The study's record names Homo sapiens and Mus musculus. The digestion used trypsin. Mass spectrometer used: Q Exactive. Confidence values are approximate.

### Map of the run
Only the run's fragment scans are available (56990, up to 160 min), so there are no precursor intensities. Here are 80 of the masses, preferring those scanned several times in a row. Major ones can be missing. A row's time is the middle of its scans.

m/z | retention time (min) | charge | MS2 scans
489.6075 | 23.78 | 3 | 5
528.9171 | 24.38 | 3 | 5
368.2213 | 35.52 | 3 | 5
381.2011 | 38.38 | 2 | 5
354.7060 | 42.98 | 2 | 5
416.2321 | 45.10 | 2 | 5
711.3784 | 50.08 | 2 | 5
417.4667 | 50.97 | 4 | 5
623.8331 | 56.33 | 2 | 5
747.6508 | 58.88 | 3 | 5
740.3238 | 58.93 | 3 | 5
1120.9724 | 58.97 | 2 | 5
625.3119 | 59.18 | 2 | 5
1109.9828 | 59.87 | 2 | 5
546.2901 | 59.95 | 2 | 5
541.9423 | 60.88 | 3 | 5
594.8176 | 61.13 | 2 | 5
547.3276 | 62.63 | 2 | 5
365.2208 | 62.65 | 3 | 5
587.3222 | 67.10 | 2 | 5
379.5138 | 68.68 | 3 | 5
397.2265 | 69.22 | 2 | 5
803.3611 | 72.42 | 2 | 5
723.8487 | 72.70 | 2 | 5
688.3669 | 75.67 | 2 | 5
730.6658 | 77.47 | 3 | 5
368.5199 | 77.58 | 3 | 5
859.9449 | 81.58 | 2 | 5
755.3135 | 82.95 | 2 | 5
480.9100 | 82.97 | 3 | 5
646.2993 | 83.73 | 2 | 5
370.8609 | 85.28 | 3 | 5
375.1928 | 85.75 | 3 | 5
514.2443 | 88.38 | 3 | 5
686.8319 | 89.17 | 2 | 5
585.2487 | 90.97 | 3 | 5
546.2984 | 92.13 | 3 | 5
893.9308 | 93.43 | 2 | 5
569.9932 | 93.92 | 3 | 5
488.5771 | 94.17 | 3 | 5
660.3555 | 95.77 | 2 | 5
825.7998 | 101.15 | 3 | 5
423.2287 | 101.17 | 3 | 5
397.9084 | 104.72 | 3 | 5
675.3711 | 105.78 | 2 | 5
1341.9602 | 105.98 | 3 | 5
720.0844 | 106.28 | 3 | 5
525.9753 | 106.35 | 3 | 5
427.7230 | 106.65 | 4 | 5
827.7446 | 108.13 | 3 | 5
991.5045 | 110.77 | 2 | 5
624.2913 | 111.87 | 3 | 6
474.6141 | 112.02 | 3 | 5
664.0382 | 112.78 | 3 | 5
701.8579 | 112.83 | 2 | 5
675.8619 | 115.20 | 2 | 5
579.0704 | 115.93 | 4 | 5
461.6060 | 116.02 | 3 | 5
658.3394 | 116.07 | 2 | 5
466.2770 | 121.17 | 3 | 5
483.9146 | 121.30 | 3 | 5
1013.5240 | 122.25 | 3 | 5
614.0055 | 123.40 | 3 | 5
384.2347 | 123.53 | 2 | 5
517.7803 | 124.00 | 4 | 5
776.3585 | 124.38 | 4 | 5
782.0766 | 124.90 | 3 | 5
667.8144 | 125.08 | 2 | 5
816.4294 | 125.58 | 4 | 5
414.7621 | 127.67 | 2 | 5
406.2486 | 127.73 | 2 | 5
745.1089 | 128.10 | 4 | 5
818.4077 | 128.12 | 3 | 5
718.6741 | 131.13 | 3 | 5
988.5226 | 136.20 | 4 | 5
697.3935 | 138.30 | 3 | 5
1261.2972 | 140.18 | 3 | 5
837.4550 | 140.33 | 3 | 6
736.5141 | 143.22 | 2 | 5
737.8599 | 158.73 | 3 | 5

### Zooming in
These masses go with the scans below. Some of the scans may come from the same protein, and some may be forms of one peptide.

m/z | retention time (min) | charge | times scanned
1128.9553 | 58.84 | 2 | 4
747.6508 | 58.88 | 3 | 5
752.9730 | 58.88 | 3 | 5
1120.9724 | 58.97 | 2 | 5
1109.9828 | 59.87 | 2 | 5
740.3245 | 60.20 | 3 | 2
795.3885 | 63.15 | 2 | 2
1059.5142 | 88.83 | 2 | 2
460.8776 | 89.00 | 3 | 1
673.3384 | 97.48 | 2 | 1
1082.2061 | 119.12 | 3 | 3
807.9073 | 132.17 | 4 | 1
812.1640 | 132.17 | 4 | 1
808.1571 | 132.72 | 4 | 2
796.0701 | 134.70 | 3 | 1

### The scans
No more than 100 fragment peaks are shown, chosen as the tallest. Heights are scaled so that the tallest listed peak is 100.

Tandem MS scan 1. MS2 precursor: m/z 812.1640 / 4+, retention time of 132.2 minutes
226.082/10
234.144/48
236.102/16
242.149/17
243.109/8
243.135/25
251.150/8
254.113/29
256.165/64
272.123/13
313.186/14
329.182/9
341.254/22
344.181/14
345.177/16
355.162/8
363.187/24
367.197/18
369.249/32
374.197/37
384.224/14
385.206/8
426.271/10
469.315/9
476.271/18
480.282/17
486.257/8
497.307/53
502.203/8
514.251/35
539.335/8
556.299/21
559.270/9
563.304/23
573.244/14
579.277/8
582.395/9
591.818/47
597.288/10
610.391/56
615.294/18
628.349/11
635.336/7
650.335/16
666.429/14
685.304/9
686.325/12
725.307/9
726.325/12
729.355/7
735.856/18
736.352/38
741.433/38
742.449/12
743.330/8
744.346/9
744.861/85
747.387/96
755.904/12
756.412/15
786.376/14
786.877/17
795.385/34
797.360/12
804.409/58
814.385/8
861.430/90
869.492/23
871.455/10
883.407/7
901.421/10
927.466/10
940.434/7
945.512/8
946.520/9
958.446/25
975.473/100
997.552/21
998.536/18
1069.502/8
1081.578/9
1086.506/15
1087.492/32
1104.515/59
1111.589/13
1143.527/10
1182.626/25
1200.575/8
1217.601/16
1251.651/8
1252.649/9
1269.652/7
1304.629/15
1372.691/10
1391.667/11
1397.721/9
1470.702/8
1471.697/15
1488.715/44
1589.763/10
Ion assignments:
234.144,y2 +SK
363.187,y3 +E
476.271,y4 +L
563.304,y5 +S
650.335,y6 +S
747.387,y7 +P
374.197,y7^2+
804.409,y8 +G
861.430,y9 +G
975.473,y10 +N
1104.515,y11 +E
1217.601,y12 +L
1304.629,y13 +S
1391.667,y14 +S
256.165,b3 +LAA
369.249,b4 +L
497.307,b5 +Q
610.391,b6 +L
741.433,b7 +M
869.492,b8 +Q
997.552,b9 +Q
1111.589,b10 +N
1182.626,b11 +A
1269.652,b12 +S
1397.721,b13 +Q
345.177,y3-H2O
958.446,y10-NH3
1086.506,y11-H2O
1087.492,y11-NH3
1200.575,y12-NH3
744.346,y15-NH3^2+
480.282,b5-NH3
1251.651,b12-H2O
341.254,a4
469.315,a5
582.395,a6
242.149,internal-LQ
243.109,internal-QN
243.135,internal-LE
254.113,internal-PSS-H2O
272.123,internal-PSS
313.186,internal-ALQ
329.182,internal-SQL
344.181,internal-LET
384.224,internal-AALQ
385.206,internal-PSSL
426.271,internal-ALQL
502.203,internal-MQQN
514.251,internal-PSSLE
1252.649,b12-H2O 13C
What it could be:
  LAALQLMQQNASQLETP(ox)SSLENGGPSSLESK at M+1	0.90
Protein: Clustered mitochondria protein homolog (CLUH, O75153)

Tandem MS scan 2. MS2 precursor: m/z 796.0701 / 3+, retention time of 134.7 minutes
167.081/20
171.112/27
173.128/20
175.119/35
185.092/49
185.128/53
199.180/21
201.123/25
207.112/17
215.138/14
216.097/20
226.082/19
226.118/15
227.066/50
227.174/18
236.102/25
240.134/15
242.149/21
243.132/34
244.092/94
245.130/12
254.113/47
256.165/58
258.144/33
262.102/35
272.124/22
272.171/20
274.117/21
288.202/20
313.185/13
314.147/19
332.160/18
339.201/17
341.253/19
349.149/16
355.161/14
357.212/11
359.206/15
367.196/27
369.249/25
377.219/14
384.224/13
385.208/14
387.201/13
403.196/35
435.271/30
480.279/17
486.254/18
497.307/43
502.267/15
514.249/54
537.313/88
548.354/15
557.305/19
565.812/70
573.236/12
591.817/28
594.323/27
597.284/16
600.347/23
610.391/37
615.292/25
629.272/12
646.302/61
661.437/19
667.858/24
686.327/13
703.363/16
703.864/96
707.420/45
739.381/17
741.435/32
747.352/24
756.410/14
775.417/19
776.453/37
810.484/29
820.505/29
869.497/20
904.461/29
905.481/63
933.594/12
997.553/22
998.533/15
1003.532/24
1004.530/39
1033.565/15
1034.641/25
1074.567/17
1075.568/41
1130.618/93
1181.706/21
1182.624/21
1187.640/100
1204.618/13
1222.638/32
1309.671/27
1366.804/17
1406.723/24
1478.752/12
Ion assignments:
262.102,y2 +EN
646.302,y6
747.352,y7 +T
185.128,b2 +LA
256.165,b3 +A
369.249,b4 +L
497.307,b5 +Q
610.391,b6 +L
741.435,b7 +M
869.497,b8 +Q
997.553,b9 +Q
1182.624,b11 +NA
244.092,y2-H2O
629.272,y6-NH3
480.279,b5-NH3
341.253,a4
What it could be:
  LAALQLMQQNASQLETPSSLEN	0.99
Protein: Clustered mitochondria protein homolog (CLUH, O75153)

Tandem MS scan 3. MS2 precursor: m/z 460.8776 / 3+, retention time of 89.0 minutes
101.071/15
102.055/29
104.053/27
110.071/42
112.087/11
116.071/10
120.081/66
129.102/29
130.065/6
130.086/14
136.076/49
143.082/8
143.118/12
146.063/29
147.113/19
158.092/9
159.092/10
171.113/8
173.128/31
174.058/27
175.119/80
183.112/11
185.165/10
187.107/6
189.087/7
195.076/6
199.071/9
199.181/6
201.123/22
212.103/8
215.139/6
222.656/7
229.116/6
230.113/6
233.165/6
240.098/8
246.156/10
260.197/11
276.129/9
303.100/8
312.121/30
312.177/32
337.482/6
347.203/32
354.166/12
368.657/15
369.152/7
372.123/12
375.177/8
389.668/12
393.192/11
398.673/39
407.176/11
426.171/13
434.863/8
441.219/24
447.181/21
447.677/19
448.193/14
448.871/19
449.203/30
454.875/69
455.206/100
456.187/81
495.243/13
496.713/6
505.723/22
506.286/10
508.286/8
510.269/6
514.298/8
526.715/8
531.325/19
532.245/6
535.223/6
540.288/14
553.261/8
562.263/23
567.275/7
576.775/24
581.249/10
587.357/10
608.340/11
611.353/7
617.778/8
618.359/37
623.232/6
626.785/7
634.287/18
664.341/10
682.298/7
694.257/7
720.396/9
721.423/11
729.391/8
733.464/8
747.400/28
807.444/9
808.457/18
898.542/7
Ion assignments:
175.119,y1 +R
312.177,y2 +H
441.219,y3 +E
540.288,y4 +V
456.187,y7^2+ +D(ca)AF
505.723,y8^2+ +V
337.482,y8^3+
562.263,y9^2+ +L
375.177,y9^3+
626.785,y10^2+ +E
623.232,b5
158.092,y1-NH3
447.181,y7-H2O^2+
447.677,y7-NH3^2+
496.713,y8-H2O^2+
553.261,y9-H2O^2+
617.778,y10-H2O^2+
240.098,b2-H2O
354.166,b3-NH3
101.071,a1
230.113,a2
454.875,parent-H2O^3+
455.206,parent-NH3^3+
102.055,imm(E)
110.071,imm(H)
112.087,imm(R-NH3)
120.081,imm(F)
What it could be:
  QELVDAFVEHR + a calcium ion in place of two protons (+37.947 Da) (site open)	0.90
Protein: Clustered mitochondria protein homolog (CLUH, O75153)

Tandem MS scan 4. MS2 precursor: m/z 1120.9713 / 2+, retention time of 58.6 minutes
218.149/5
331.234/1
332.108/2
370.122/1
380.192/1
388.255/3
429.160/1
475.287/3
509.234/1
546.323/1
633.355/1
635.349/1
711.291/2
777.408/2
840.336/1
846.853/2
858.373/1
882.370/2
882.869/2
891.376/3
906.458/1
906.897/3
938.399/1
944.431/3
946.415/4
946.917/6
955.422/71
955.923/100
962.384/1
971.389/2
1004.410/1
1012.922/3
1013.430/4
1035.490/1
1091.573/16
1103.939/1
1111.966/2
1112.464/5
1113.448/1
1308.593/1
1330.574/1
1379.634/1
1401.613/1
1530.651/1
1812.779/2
Ion assignments:
218.149,y2 +AK
331.234,y3 +L
388.255,y4 +G
475.287,y5 +S
546.323,y6 +A
633.355,y7 +S
777.408,y9 +GS
906.458,y10 +E
1035.490,y11 +E
1308.593,y14 +GSE
1379.634,y15 +A
1530.651,y16 +E(na)
858.373,y18^2+ +GQ
1812.779,y19 +P
906.897,y19^2+
955.422,y20^2+ +P
332.108,b3 +SED
429.160,b4 +P
711.291,b7 +PGQ
946.415,y20-H2O^2+
946.917,y20-NH3^2+
1111.966,parent-H2O^2+
1112.464,parent-NH3^2+
380.192,internal-PPGQ
955.923,y20^2+ 13C
What it could be:
  SEDPPGQEAGSEEEGSSASGLAK + a sodium ion in place of a proton (+21.982 Da) (site open)	0.90
Protein: Clustered mitochondria protein homolog (CLUH, O75153)

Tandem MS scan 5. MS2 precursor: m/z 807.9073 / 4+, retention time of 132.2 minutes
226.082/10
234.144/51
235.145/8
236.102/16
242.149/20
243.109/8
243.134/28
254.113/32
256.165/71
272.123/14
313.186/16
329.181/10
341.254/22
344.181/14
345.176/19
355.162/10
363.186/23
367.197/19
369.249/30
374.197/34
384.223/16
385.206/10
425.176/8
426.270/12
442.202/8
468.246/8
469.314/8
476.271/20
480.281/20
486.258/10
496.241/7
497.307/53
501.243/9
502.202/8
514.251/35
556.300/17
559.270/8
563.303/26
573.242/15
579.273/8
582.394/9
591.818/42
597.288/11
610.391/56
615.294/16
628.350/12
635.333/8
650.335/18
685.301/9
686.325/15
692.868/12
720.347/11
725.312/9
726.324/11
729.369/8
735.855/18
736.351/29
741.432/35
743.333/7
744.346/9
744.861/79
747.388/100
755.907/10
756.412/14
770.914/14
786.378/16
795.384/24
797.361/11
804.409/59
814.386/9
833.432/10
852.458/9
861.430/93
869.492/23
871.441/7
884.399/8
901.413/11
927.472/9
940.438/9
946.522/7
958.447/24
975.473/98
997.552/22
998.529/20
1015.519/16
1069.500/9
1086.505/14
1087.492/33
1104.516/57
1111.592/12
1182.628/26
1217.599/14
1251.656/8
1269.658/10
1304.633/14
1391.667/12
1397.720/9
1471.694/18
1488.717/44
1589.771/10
Compared with scan 2, the neutral mass is about 842.41 Da heavier. The peaks in common include scan 2's b3, b4, b5, b6, b7, b8, b9 and b11. Moved by the same mass: that scan's y2 to 1104.516 (y11 here), y6 to 1488.717 (y15 here), y7 to 1589.771 (y16 here).
Ion assignments:
234.144,y2 +SK
363.186,y3 +E
476.271,y4 +L
563.303,y5 +S
650.335,y6 +S
747.388,y7 +P
374.197,y7^2+
804.409,y8 +G
861.430,y9 +G
975.473,y10 +N
1104.516,y11 +E
1217.599,y12 +L
1304.633,y13 +S
1391.667,y14 +S
1488.717,y15 +P
744.861,y15^2+
1589.771,y16 +T
795.384,y16^2+
256.165,b3 +LAA
369.249,b4 +L
497.307,b5 +Q
610.391,b6 +L
741.432,b7 +M
869.492,b8 +Q
997.552,b9 +Q
1111.592,b10 +N
1182.628,b11 +A
1269.658,b12 +S
1397.720,b13 +Q
345.176,y3-H2O
958.447,y10-NH3
1086.505,y11-H2O
1087.492,y11-NH3
1471.694,y15-NH3
735.855,y15-H2O^2+
736.351,y15-NH3^2+
786.378,y16-H2O^2+
480.281,b5-NH3
852.458,b8-NH3
1251.656,b12-H2O
341.254,a4
469.314,a5
582.394,a6
242.149,internal-LQ
243.109,internal-QN
243.134,internal-LE
254.113,internal-PSS-H2O
272.123,internal-PSS
313.186,internal-ALQ
329.181,internal-SQL
344.181,internal-LET
384.223,internal-AALQ
385.206,internal-PSSL
426.270,internal-ALQL
442.202,internal-QQNA
514.251,internal-PSSLE
What it could be:
  LAALQLMQQNASQLETPSSLENGGPSSLESK	0.99
Protein: Clustered mitochondria protein homolog (CLUH, O75153)

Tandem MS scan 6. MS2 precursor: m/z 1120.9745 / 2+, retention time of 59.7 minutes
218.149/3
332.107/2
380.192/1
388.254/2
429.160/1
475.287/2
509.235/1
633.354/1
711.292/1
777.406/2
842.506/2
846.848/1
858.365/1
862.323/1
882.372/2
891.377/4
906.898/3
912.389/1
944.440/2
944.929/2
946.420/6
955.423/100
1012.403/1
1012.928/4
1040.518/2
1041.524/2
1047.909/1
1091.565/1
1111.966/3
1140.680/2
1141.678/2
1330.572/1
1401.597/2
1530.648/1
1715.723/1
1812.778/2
Same precursor as scan 4. Shared peaks include that scan's y5, y7, y9, y16, y18^2+, y19, y19^2+ and y20^2+.
Ion assignments:
218.149,y2 +AK
388.254,y4 +GL
475.287,y5 +S
633.354,y7 +SA
777.406,y9 +GS
1530.648,y16
1715.723,y18 +GQ
858.365,y18^2+
1812.778,y19 +P
906.898,y19^2+
955.423,y20^2+ +P
1012.928,y21^2+ +D
332.107,b3 +SED
429.160,b4 +P
711.292,b7 +PGQ
862.323,b8 +E(na)
946.420,y20-H2O^2+
1111.966,parent-H2O^2+
380.192,internal-PPGQ
What it could be:
  SEDPPGQEAGSEEEGSSASGLAK, carrying a sodium ion in place of a proton (+21.982 Da) at an undetermined site	0.90
Protein: Clustered mitochondria protein homolog (CLUH, O75153)

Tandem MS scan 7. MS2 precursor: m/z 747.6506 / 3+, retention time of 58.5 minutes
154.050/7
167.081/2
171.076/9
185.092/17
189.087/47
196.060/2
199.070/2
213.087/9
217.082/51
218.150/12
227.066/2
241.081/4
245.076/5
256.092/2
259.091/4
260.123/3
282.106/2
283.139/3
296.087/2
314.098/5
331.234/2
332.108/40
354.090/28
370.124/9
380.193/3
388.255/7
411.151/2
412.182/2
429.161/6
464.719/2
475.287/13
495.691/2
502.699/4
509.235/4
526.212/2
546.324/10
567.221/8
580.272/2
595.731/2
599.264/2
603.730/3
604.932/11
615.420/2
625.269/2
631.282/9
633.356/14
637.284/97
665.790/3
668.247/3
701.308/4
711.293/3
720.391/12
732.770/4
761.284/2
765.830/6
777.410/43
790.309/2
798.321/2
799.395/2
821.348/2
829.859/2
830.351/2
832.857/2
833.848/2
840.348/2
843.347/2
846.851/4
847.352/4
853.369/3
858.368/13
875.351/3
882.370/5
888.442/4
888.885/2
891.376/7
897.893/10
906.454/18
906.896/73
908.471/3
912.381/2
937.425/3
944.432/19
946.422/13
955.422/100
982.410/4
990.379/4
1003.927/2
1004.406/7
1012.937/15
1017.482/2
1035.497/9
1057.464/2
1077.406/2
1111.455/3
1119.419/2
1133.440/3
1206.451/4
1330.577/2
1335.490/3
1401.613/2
The same neutral mass as scan 4, at another charge and at about the same time. A modification may sit on another residue here, which would move the fragments between the two sites. The peaks in common include scan 4's y6, y7, y9, y10, y11, y18^2+, y19^2+ and y20^2+.
Ion assignments:
218.150,y2 +AK
331.234,y3 +L
388.255,y4 +G
475.287,y5 +S
546.324,y6 +A
633.356,y7 +S
720.391,y8 +S
777.410,y9 +G
906.454,y10 +E
1035.497,y11 +E
637.284,y13^2+ +SE(na)
1330.577,y14 +G
665.790,y14^2+
1401.613,y15 +A
701.308,y15^2+
765.830,y16^2+ +E
829.859,y17^2+ +Q
858.368,y18^2+ +G
906.896,y19^2+ +P
955.422,y20^2+ +P
1012.937,y21^2+ +D
217.082,b2 +SE
332.108,b3 +D
429.161,b4 +P
526.212,b5 +P
711.293,b7 +GQ
1206.451,b12
1335.490,b13 +E
888.442,y10-H2O
1017.482,y11-H2O
821.348,y17-NH3^2+
897.893,y19-H2O^2+
946.422,y20-H2O^2+
1003.927,y21-H2O^2+
199.070,b2-H2O
314.098,b3-H2O
411.151,b4-H2O
189.087,a2
185.092,internal-DP-CO
213.087,internal-DP
227.066,internal-ED-H2O
241.081,internal-EE-H2O
245.076,internal-ED
259.091,internal-EE
283.139,internal-PGQ
296.087,internal-GSE(na)
380.193,internal-PPGQ
412.182,internal-PGQE
509.235,internal-PPGQE
580.272,internal-PPGQEA
What it could be:
  SEDPPGQEAGSEEEGSSASGLAK + a sodium ion in place of a proton (+21.982 Da) (site open)	0.90
Protein: Clustered mitochondria protein homolog (CLUH, O75153)

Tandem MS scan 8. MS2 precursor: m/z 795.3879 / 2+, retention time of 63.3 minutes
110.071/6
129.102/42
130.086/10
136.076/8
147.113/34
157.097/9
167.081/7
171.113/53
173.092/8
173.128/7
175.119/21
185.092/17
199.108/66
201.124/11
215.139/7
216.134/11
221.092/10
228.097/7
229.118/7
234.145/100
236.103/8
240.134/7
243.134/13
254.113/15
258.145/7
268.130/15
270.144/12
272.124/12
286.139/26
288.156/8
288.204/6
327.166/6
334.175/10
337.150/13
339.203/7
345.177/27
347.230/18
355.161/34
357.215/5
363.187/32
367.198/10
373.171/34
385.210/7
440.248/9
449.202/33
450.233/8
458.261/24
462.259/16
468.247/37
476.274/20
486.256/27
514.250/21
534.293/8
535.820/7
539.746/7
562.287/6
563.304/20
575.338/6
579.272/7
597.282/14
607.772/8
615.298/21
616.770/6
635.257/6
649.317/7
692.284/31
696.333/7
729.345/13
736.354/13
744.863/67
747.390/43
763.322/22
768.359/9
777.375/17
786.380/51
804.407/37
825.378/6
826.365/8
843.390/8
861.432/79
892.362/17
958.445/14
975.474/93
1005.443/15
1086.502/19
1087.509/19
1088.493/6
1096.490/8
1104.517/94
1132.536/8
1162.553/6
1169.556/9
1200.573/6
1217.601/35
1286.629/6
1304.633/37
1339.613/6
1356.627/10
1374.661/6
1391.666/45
Compared with scan 5, this peptide measures about 1638.84 Da lighter. Shared peaks include that scan's y8, y9, y10, y11, y12, y13, y14 and y15^2+.
Ion assignments:
147.113,y1 +K
234.145,y2 +S
363.187,y3 +E
476.274,y4 +L
563.304,y5 +S
747.390,y7 +PS
804.407,y8 +G
861.432,y9 +G
975.474,y10 +N
1104.517,y11 +E
1217.601,y12 +L
1304.633,y13 +S
1391.666,y14 +S
696.333,y14^2+
744.863,y15^2+ +P
199.108,b2 +TP
286.139,b3 +S
373.171,b4 +S
486.256,b5 +L
615.298,b6 +E
729.345,b7 +N
843.390,b9 +GG
1356.627,b14
129.102,y1-H2O
130.086,y1-NH3
216.134,y2-H2O
345.177,y3-H2O
458.261,y4-H2O
958.445,y10-NH3
1086.502,y11-H2O
1200.573,y12-NH3
1286.629,y13-H2O
736.354,y15-NH3^2+
268.130,b3-H2O
355.161,b4-H2O
468.247,b5-H2O
597.282,b6-H2O
768.359,b8-H2O
825.378,b9-H2O
826.365,b9-NH3
1096.490,b12-H2O
1339.613,b14-NH3
171.113,a2
258.145,a3
786.380,parent-H2O^2+
157.097,internal-PS-CO
167.081,internal-PS-H2O
173.128,internal-SL-CO
185.092,internal-PS
201.124,internal-SL
215.139,internal-LE-CO
243.134,internal-LE
254.113,internal-PSS-H2O
270.144,internal-SSL-H2O
272.124,internal-PSS
288.156,internal-SSL
385.210,internal-PSSL
514.250,internal-PSSLE
1087.509,y11-H2O 13C
What it could be:
  TPSSLENGGPSSLESK	0.99
Protein: Clustered mitochondria protein homolog (CLUH, O75153)

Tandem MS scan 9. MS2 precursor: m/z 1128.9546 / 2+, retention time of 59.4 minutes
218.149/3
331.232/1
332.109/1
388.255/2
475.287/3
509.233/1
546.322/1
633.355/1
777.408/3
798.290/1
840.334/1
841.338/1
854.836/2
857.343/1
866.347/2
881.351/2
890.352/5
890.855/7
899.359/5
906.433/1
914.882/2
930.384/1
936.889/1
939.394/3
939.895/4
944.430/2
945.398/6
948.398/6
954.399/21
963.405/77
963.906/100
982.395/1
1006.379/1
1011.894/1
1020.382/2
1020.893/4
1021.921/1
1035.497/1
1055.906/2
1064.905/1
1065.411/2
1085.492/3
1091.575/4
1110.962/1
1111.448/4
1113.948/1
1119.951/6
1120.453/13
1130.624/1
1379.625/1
Compared with scan 6, this peptide measures about 15.96 Da heavier. The peaks in common include that scan's b3, y2, y4, y5, y7 and y9. Shifted by that mass, divided by the ion's charge: that scan's y18^2+ to 866.347, y19^2+ to 914.882, y20^2+ to 963.405.
Ion assignments:
218.149,y2 +AK
331.232,y3 +L
388.255,y4 +G
475.287,y5 +S
546.322,y6 +A
633.355,y7 +S
777.408,y9 +GS
1035.497,y11 +EE
866.347,y18^2+
914.882,y19^2+ +P
963.405,y20^2+ +P
332.109,b3 +SED
840.334,b8
857.343,y18-H2O^2+
954.399,y20-H2O^2+
1119.951,parent-H2O^2+
1120.453,parent-NH3^2+
509.233,internal-PPGQE
963.906,y20^2+ 13C
What it could be:
  SEDPPGQEAGSEEEGSSASGLAK and a calcium ion in place of two protons (+37.947 Da), position not fixed by the fragments	0.90
Protein: Clustered mitochondria protein homolog (CLUH, O75153)

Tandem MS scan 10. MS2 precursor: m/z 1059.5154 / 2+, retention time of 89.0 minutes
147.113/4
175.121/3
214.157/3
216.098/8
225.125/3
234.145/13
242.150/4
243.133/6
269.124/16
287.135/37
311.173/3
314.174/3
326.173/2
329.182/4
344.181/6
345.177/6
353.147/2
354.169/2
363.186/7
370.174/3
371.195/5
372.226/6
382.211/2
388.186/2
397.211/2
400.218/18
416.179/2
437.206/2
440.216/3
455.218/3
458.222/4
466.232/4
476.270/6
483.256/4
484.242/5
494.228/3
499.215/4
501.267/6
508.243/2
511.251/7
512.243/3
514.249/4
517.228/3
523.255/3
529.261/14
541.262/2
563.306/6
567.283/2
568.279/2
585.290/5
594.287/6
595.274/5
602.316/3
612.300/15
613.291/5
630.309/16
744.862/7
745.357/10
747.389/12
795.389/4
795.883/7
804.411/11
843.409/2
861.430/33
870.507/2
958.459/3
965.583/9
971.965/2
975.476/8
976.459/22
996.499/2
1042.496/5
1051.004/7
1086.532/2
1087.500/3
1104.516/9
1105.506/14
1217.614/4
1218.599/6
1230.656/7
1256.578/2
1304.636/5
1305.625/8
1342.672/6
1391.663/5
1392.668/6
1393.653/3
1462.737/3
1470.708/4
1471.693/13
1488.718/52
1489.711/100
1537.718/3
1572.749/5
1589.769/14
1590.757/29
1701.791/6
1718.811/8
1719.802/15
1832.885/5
Compared with scan 8, this peptide measures about 528.25 Da heavier. Recurring here: scan 8's y8, y9, y10, y11, y12, y13, y14 and y15^2+.
Ion assignments:
147.113,y1 +K
234.145,y2 +S
363.186,y3 +E
476.270,y4 +L
563.306,y5 +S
747.389,y7 +PS
804.411,y8 +G
861.430,y9 +G
975.476,y10 +N
1104.516,y11 +E
1217.614,y12 +L
1304.636,y13 +S
1391.663,y14 +S
1488.718,y15 +P
744.862,y15^2+
1589.769,y16 +T
795.389,y16^2+
1718.811,y17 +E
287.135,b3 +ASQ
400.218,b4 +L
529.261,b5 +E
630.309,b6 +T
345.177,y3-H2O
1087.500,y11-NH3
1470.708,y15-H2O
1471.693,y15-NH3
1572.749,y16-NH3
1701.791,y17-NH3
971.965,y19-NH3^2+
269.124,b3-H2O
382.211,b4-H2O
511.251,b5-H2O
612.300,b6-H2O
996.499,b10-H2O
1537.718,b16-H2O
372.226,a4
501.267,a5
602.316,a6
1051.004,parent-NH3^2+
214.157,internal-QL-CO
216.098,internal-SQ
225.125,internal-LE-H2O
242.150,internal-QL
243.133,internal-LE
311.173,internal-SQL-H2O
326.173,internal-LET-H2O
329.182,internal-SQL
344.181,internal-LET
371.195,internal-QLE
458.222,internal-SQLE
514.249,internal-PSSLE
795.883,y16^2+ 13C
1392.668,y14 13C
1719.802,y17 13C
What it could be:
  ASQLETPSSLENGGPSSLESK	0.99
Protein: Clustered mitochondria protein homolog (CLUH, O75153)

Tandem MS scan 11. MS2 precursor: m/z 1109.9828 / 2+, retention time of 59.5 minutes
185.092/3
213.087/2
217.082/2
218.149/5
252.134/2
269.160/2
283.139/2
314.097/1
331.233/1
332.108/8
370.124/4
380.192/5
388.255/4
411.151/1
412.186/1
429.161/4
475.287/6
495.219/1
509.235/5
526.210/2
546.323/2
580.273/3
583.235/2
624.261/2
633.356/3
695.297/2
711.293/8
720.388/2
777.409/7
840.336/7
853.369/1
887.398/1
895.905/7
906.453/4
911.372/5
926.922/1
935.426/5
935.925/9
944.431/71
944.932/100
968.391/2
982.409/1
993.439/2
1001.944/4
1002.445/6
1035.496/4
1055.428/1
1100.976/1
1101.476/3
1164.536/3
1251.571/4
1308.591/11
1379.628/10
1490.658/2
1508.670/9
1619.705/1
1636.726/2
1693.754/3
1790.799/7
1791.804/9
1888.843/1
Relative to scan 4, the neutral mass is about 21.98 Da lighter. Recurring here: that scan's y5, y6, y7, y9, y10, y11, y14 and y15. Moved by the same mass, divided by the ion's charge: that scan's y16 to 1508.670, y19 to 1790.799, y19^2+ to 895.905, y20^2+ to 944.431.
Ion assignments:
218.149,y2 +AK
331.233,y3 +L
388.255,y4 +G
475.287,y5 +S
546.323,y6 +A
633.356,y7 +S
720.388,y8 +S
777.409,y9 +G
906.453,y10 +E
1035.496,y11 +E
1164.536,y12 +E
1251.571,y13 +S
1308.591,y14 +G
1379.628,y15 +A
1508.670,y16 +E
1636.726,y17 +Q
1693.754,y18 +G
1790.799,y19 +P
895.905,y19^2+
944.431,y20^2+ +P
1001.944,y21^2+ +D
217.082,b2 +SE
332.108,b3 +D
429.161,b4 +P
526.210,b5 +P
583.235,b6 +G
711.293,b7 +Q
840.336,b8 +E
911.372,b9 +A
968.391,b10 +G
1055.428,b11 +S
1490.658,y16-H2O
1619.705,y17-NH3
887.398,y19-NH3^2+
935.426,y20-H2O^2+
935.925,y20-NH3^2+
993.439,y21-NH3^2+
314.097,b3-H2O
411.151,b4-H2O
1100.976,parent-H2O^2+
1101.476,parent-NH3^2+
185.092,internal-DP-CO
213.087,internal-DP
252.134,internal-PPG
283.139,internal-PGQ
380.192,internal-PPGQ
509.235,internal-PPGQE
580.273,internal-PPGQEA
944.932,y20^2+ 13C
1002.445,y21^2+ 13C
1791.804,y19 13C
What it could be:
  SEDPPGQEAGSEEEGSSASGLAK	0.99
Protein: Clustered mitochondria protein homolog (CLUH, O75153)

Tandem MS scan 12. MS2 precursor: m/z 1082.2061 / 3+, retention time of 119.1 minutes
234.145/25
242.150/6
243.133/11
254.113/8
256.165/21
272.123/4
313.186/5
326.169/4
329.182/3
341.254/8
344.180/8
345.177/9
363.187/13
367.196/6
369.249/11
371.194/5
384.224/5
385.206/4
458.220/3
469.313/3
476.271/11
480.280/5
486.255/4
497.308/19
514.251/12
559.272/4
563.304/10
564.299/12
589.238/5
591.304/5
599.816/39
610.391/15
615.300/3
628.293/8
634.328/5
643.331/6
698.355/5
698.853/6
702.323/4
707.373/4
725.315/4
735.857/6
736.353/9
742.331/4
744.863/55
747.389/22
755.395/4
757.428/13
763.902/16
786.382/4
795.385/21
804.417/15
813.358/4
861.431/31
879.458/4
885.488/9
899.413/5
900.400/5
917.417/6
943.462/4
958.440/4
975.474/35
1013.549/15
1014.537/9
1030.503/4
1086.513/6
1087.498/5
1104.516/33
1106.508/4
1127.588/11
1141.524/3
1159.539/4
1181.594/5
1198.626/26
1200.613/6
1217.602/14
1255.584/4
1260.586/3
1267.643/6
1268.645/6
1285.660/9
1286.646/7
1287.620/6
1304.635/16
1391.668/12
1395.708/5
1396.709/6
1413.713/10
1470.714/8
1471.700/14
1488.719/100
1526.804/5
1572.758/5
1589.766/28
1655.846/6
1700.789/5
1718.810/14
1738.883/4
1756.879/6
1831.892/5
Relative to scan 5, this peptide measures about 16.00 Da heavier. Recurring here: scan 5's y11, y12, y13, y14, y15, y15^2+, y16 and y16^2+. Moved by the same mass: that scan's b7 to 757.428, b8 to 885.488, b9 to 1013.549, b10 to 1127.588, b11 to 1198.626.
Ion assignments:
234.145,y2 +SK
363.187,y3 +E
476.271,y4 +L
563.304,y5 +S
747.389,y7 +PS
804.417,y8 +G
861.431,y9 +G
975.474,y10 +N
1104.516,y11 +E
1217.602,y12 +L
1304.635,y13 +S
1391.668,y14 +S
1488.719,y15 +P
744.863,y15^2+
1589.766,y16 +T
795.385,y16^2+
1718.810,y17 +E
1831.892,y18 +L
256.165,b3 +LAA
369.249,b4 +L
497.308,b5 +Q
610.391,b6 +L
757.428,b7 +M(ox)
885.488,b8 +Q
1013.549,b9 +Q
1127.588,b10 +N
1198.626,b11 +A
1285.660,b12 +S
1413.713,b13 +Q
1526.804,b14 +L
1655.846,b15 +E
1756.879,b16 +T
345.177,y3-H2O
958.440,y10-NH3
1086.513,y11-H2O
1087.498,y11-NH3
1470.714,y15-H2O
1471.700,y15-NH3
735.857,y15-H2O^2+
736.353,y15-NH3^2+
786.382,y16-H2O^2+
1700.789,y17-H2O
480.280,b5-NH3
1181.594,b11-NH3
1267.643,b12-H2O
1395.708,b13-H2O
1738.883,b16-H2O
341.254,a4
469.313,a5
242.150,internal-LQ
243.133,internal-LE
254.113,internal-PSS-H2O
272.123,internal-PSS
313.186,internal-ALQ
326.169,internal-LET-H2O
329.182,internal-SQL
344.180,internal-LET
371.194,internal-QLE
384.224,internal-AALQ
385.206,internal-PSSL
514.251,internal-PSSLE
628.293,internal-PSSLEN
1268.645,b12-H2O 13C
1396.709,b13-H2O 13C
What it could be:
  LAALQLM(ox)QQNASQLETPSSLENGGPSSLESK	0.99
Protein: Clustered mitochondria protein homolog (CLUH, O75153)

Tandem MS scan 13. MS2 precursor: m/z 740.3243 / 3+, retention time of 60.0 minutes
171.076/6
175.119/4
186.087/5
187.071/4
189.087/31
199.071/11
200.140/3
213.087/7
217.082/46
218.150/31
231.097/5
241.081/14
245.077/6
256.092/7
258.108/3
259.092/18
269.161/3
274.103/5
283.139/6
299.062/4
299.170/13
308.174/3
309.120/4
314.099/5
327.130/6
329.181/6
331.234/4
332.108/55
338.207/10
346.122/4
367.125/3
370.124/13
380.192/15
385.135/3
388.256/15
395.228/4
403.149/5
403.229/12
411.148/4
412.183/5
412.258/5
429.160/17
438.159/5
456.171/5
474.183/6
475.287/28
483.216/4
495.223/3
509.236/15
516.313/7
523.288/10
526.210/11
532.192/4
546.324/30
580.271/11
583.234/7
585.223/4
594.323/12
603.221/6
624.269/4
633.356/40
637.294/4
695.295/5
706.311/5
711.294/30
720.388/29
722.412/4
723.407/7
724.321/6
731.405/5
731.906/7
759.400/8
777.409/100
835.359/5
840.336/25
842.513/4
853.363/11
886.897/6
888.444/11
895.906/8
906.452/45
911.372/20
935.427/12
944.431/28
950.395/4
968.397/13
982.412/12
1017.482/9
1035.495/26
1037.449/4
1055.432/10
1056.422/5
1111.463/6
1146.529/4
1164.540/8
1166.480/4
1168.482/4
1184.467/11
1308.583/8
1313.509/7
The same neutral mass as scan 11, in a different charge state. The peaks in common include scan 11's y8, y9, y10, y11, y12, y14, y19^2+ and y20^2+.
Ion assignments:
218.150,y2 +AK
331.234,y3 +L
388.256,y4 +G
475.287,y5 +S
546.324,y6 +A
633.356,y7 +S
720.388,y8 +S
777.409,y9 +G
906.452,y10 +E
1035.495,y11 +E
1164.540,y12 +E
1308.583,y14 +GS
895.906,y19^2+
944.431,y20^2+ +P
217.082,b2 +SE
332.108,b3 +D
429.160,b4 +P
526.210,b5 +P
583.234,b6 +G
711.294,b7 +Q
840.336,b8 +E
911.372,b9 +A
968.397,b10 +G
1055.432,b11 +S
1184.467,b12 +E
1313.509,b13 +E
200.140,y2-H2O
308.174,y7-H2O^2+
759.400,y9-H2O
888.444,y10-H2O
1017.482,y11-H2O
1146.529,y12-H2O
886.897,y19-H2O^2+
935.427,y20-H2O^2+
199.071,b2-H2O
314.099,b3-H2O
411.148,b4-H2O
189.087,a2
186.087,internal-GQ
187.071,internal-EG
213.087,internal-DP
231.097,internal-EE-CO
241.081,internal-EE-H2O
245.077,internal-ED
256.092,internal-GSE-H2O
258.108,internal-QE
259.092,internal-EE
274.103,internal-GSE
283.139,internal-PGQ
329.181,internal-ASGL
346.122,internal-SEE
380.192,internal-PPGQ
403.149,internal-GSEE
412.183,internal-PGQE
483.216,internal-PGQEA
509.236,internal-PPGQE
580.271,internal-PPGQEA
What it could be:
  SEDPPGQEAGSEEEGSSASGLAK	0.99
Protein: Clustered mitochondria protein homolog (CLUH, O75153)

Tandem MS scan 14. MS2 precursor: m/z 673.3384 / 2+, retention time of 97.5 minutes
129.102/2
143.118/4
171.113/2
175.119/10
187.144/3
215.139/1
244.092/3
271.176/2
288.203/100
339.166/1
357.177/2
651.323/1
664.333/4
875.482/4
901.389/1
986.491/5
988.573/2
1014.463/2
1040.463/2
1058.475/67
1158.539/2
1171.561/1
Ion assignments: none made
What it could be: no confident match

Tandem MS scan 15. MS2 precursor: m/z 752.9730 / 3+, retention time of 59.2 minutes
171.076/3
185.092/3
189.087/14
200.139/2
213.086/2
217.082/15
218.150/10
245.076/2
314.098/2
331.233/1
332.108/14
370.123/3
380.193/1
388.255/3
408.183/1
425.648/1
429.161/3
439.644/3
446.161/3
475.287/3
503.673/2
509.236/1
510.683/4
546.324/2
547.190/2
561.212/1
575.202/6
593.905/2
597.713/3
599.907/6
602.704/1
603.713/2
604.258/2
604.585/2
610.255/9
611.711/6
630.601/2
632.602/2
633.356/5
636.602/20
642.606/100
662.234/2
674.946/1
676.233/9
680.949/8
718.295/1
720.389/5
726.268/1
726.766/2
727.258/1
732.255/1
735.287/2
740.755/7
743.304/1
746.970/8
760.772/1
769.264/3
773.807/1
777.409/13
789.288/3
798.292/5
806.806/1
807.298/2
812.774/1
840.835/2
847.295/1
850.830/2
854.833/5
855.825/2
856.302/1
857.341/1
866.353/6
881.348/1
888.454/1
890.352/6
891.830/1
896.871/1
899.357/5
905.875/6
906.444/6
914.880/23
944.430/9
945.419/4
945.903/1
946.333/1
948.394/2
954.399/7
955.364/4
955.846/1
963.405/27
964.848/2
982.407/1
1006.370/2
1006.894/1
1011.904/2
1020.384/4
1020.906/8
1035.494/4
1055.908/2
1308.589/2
The same neutral mass as scan 9, at another charge and at about the same time. A modification may sit on another residue here, which would move the fragments between the two sites. The peaks in common include that scan's y5, y6, y7, y9, y11, y18^2+, y19^2+ and y20^2+.
Ion assignments:
218.150,y2 +AK
331.233,y3 +L
388.255,y4 +G
475.287,y5 +S
546.324,y6 +A
633.356,y7 +S
720.389,y8 +S
777.409,y9 +G
906.444,y10 +E
1035.494,y11 +E
1308.589,y14 +GSE
773.807,y16^2+ +E(ca)A
866.353,y18^2+ +GQ
914.880,y19^2+ +P
963.405,y20^2+ +P
642.606,y20^3+
680.949,y21^3+ +D
217.082,b2 +SE
332.108,b3 +D
429.161,b4 +P
200.139,y2-H2O
857.341,y18-H2O^2+
905.875,y19-H2O^2+
954.399,y20-H2O^2+
1011.904,y21-H2O^2+
314.098,b3-H2O
189.087,a2
746.970,parent-H2O^3+
380.193,internal-PPGQ
What it could be:
  SEDPPGQEAGSEEEGSSASGLAK + a calcium ion in place of two protons (+37.947 Da) (site open)	0.90
Protein: Clustered mitochondria protein homolog (CLUH, O75153)

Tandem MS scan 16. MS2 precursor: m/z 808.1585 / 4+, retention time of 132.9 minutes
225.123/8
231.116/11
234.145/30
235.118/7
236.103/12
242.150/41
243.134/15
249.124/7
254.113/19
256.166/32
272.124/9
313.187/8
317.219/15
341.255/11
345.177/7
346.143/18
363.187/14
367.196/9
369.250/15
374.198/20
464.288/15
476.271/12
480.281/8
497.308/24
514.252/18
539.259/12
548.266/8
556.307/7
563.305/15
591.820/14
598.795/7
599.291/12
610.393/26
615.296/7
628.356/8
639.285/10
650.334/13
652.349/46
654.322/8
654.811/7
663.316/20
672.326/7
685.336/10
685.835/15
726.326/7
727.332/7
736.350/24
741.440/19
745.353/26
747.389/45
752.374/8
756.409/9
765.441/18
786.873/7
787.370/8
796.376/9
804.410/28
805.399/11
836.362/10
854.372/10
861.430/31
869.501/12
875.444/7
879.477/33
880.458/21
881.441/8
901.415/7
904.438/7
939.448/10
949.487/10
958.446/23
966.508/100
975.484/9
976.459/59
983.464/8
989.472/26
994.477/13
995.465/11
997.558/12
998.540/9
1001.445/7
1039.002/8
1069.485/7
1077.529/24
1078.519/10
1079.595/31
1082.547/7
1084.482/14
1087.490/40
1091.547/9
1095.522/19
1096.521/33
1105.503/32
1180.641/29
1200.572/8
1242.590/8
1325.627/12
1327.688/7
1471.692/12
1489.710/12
Relative to scan 5, the neutral mass is about 1.00 Da heavier. Recurring here: scan 5's y3, y4, y5, y6, y7, y7^2+, y8 and y9. Moved by the same mass, divided by the ion's charge: scan 5's y10 to 976.459, y11 to 1105.503, y15 to 1489.710, y15^2+ to 745.353.
Ion assignments:
234.145,y2 +SK
363.187,y3 +E
476.271,y4 +L
563.305,y5 +S
650.334,y6 +S
747.389,y7 +P
374.198,y7^2+
804.410,y8 +G
861.430,y9 +G
976.459,y10 +N(deam)
1105.503,y11 +E
1489.710,y15
745.353,y15^2+
256.166,b3 +LAA
369.250,b4 +L
497.308,b5 +Q
610.393,b6 +L
741.440,b7 +M
997.558,b9 +QQ
345.177,y3-H2O
958.446,y10-H2O
1087.490,y11-H2O
1200.572,y12-H2O
1471.692,y15-H2O
736.350,y15-H2O^2+
786.873,y16-H2O^2+
480.281,b5-NH3
341.255,a4
254.113,internal-PSS-H2O
272.124,internal-PSS
313.187,internal-ALQ
514.252,internal-PSSLE
787.370,y16-H2O^2+ 13C
What it could be:
  LAALQLMQQNASQLETPSSLEN(deam)GGPSSLESK	0.90
Protein: Clustered mitochondria protein homolog (CLUH, O75153)

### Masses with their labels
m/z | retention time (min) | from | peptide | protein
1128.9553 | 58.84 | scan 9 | SEDPPGQEAGSEEEGSSASGLAK with a calcium ion in place of two protons (+37.947 Da); the site is not settled | CLUH
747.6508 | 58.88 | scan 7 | SEDPPGQEAGSEEEGSSASGLAK plus a sodium ion in place of a proton (+21.982 Da), site not determined | CLUH
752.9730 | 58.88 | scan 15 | SEDPPGQEAGSEEEGSSASGLAK and a calcium ion in place of two protons (+37.947 Da), position not fixed by the fragments | CLUH
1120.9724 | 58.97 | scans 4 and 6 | SEDPPGQEAGSEEEGSSASGLAK plus a sodium ion in place of a proton (+21.982 Da), site not determined | CLUH
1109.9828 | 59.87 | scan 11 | SEDPPGQEAGSEEEGSSASGLAK | CLUH
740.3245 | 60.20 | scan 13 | SEDPPGQEAGSEEEGSSASGLAK | CLUH
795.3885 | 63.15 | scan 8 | TPSSLENGGPSSLESK | CLUH
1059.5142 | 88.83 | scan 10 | ASQLETPSSLENGGPSSLESK | CLUH
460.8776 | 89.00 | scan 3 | QELVDAFVEHR with a calcium ion in place of two protons (+37.947 Da) (unlocalised) | CLUH
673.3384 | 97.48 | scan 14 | no label | -
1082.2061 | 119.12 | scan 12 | LAALQLM(ox)QQNASQLETPSSLENGGPSSLESK | CLUH
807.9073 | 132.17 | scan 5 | LAALQLMQQNASQLETPSSLENGGPSSLESK | CLUH
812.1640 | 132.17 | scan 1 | LAALQLMQQNASQLETP(ox)SSLENGGPSSLESK at M+1 | CLUH
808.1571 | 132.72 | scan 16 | LAALQLMQQNASQLETPSSLEN(deam)GGPSSLESK | CLUH
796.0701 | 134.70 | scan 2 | LAALQLMQQNASQLETPSSLEN | CLUH

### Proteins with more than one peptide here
- Scans 1, 2, 3, 4, 5, 6, 7, 8, 9, 10, 11, 12, 13, 15 and 16: 6 peptides of Clustered mitochondria protein homolog (CLUH, O75153). These scans cover residues 606-616 and 623-676 of its 1309 residues.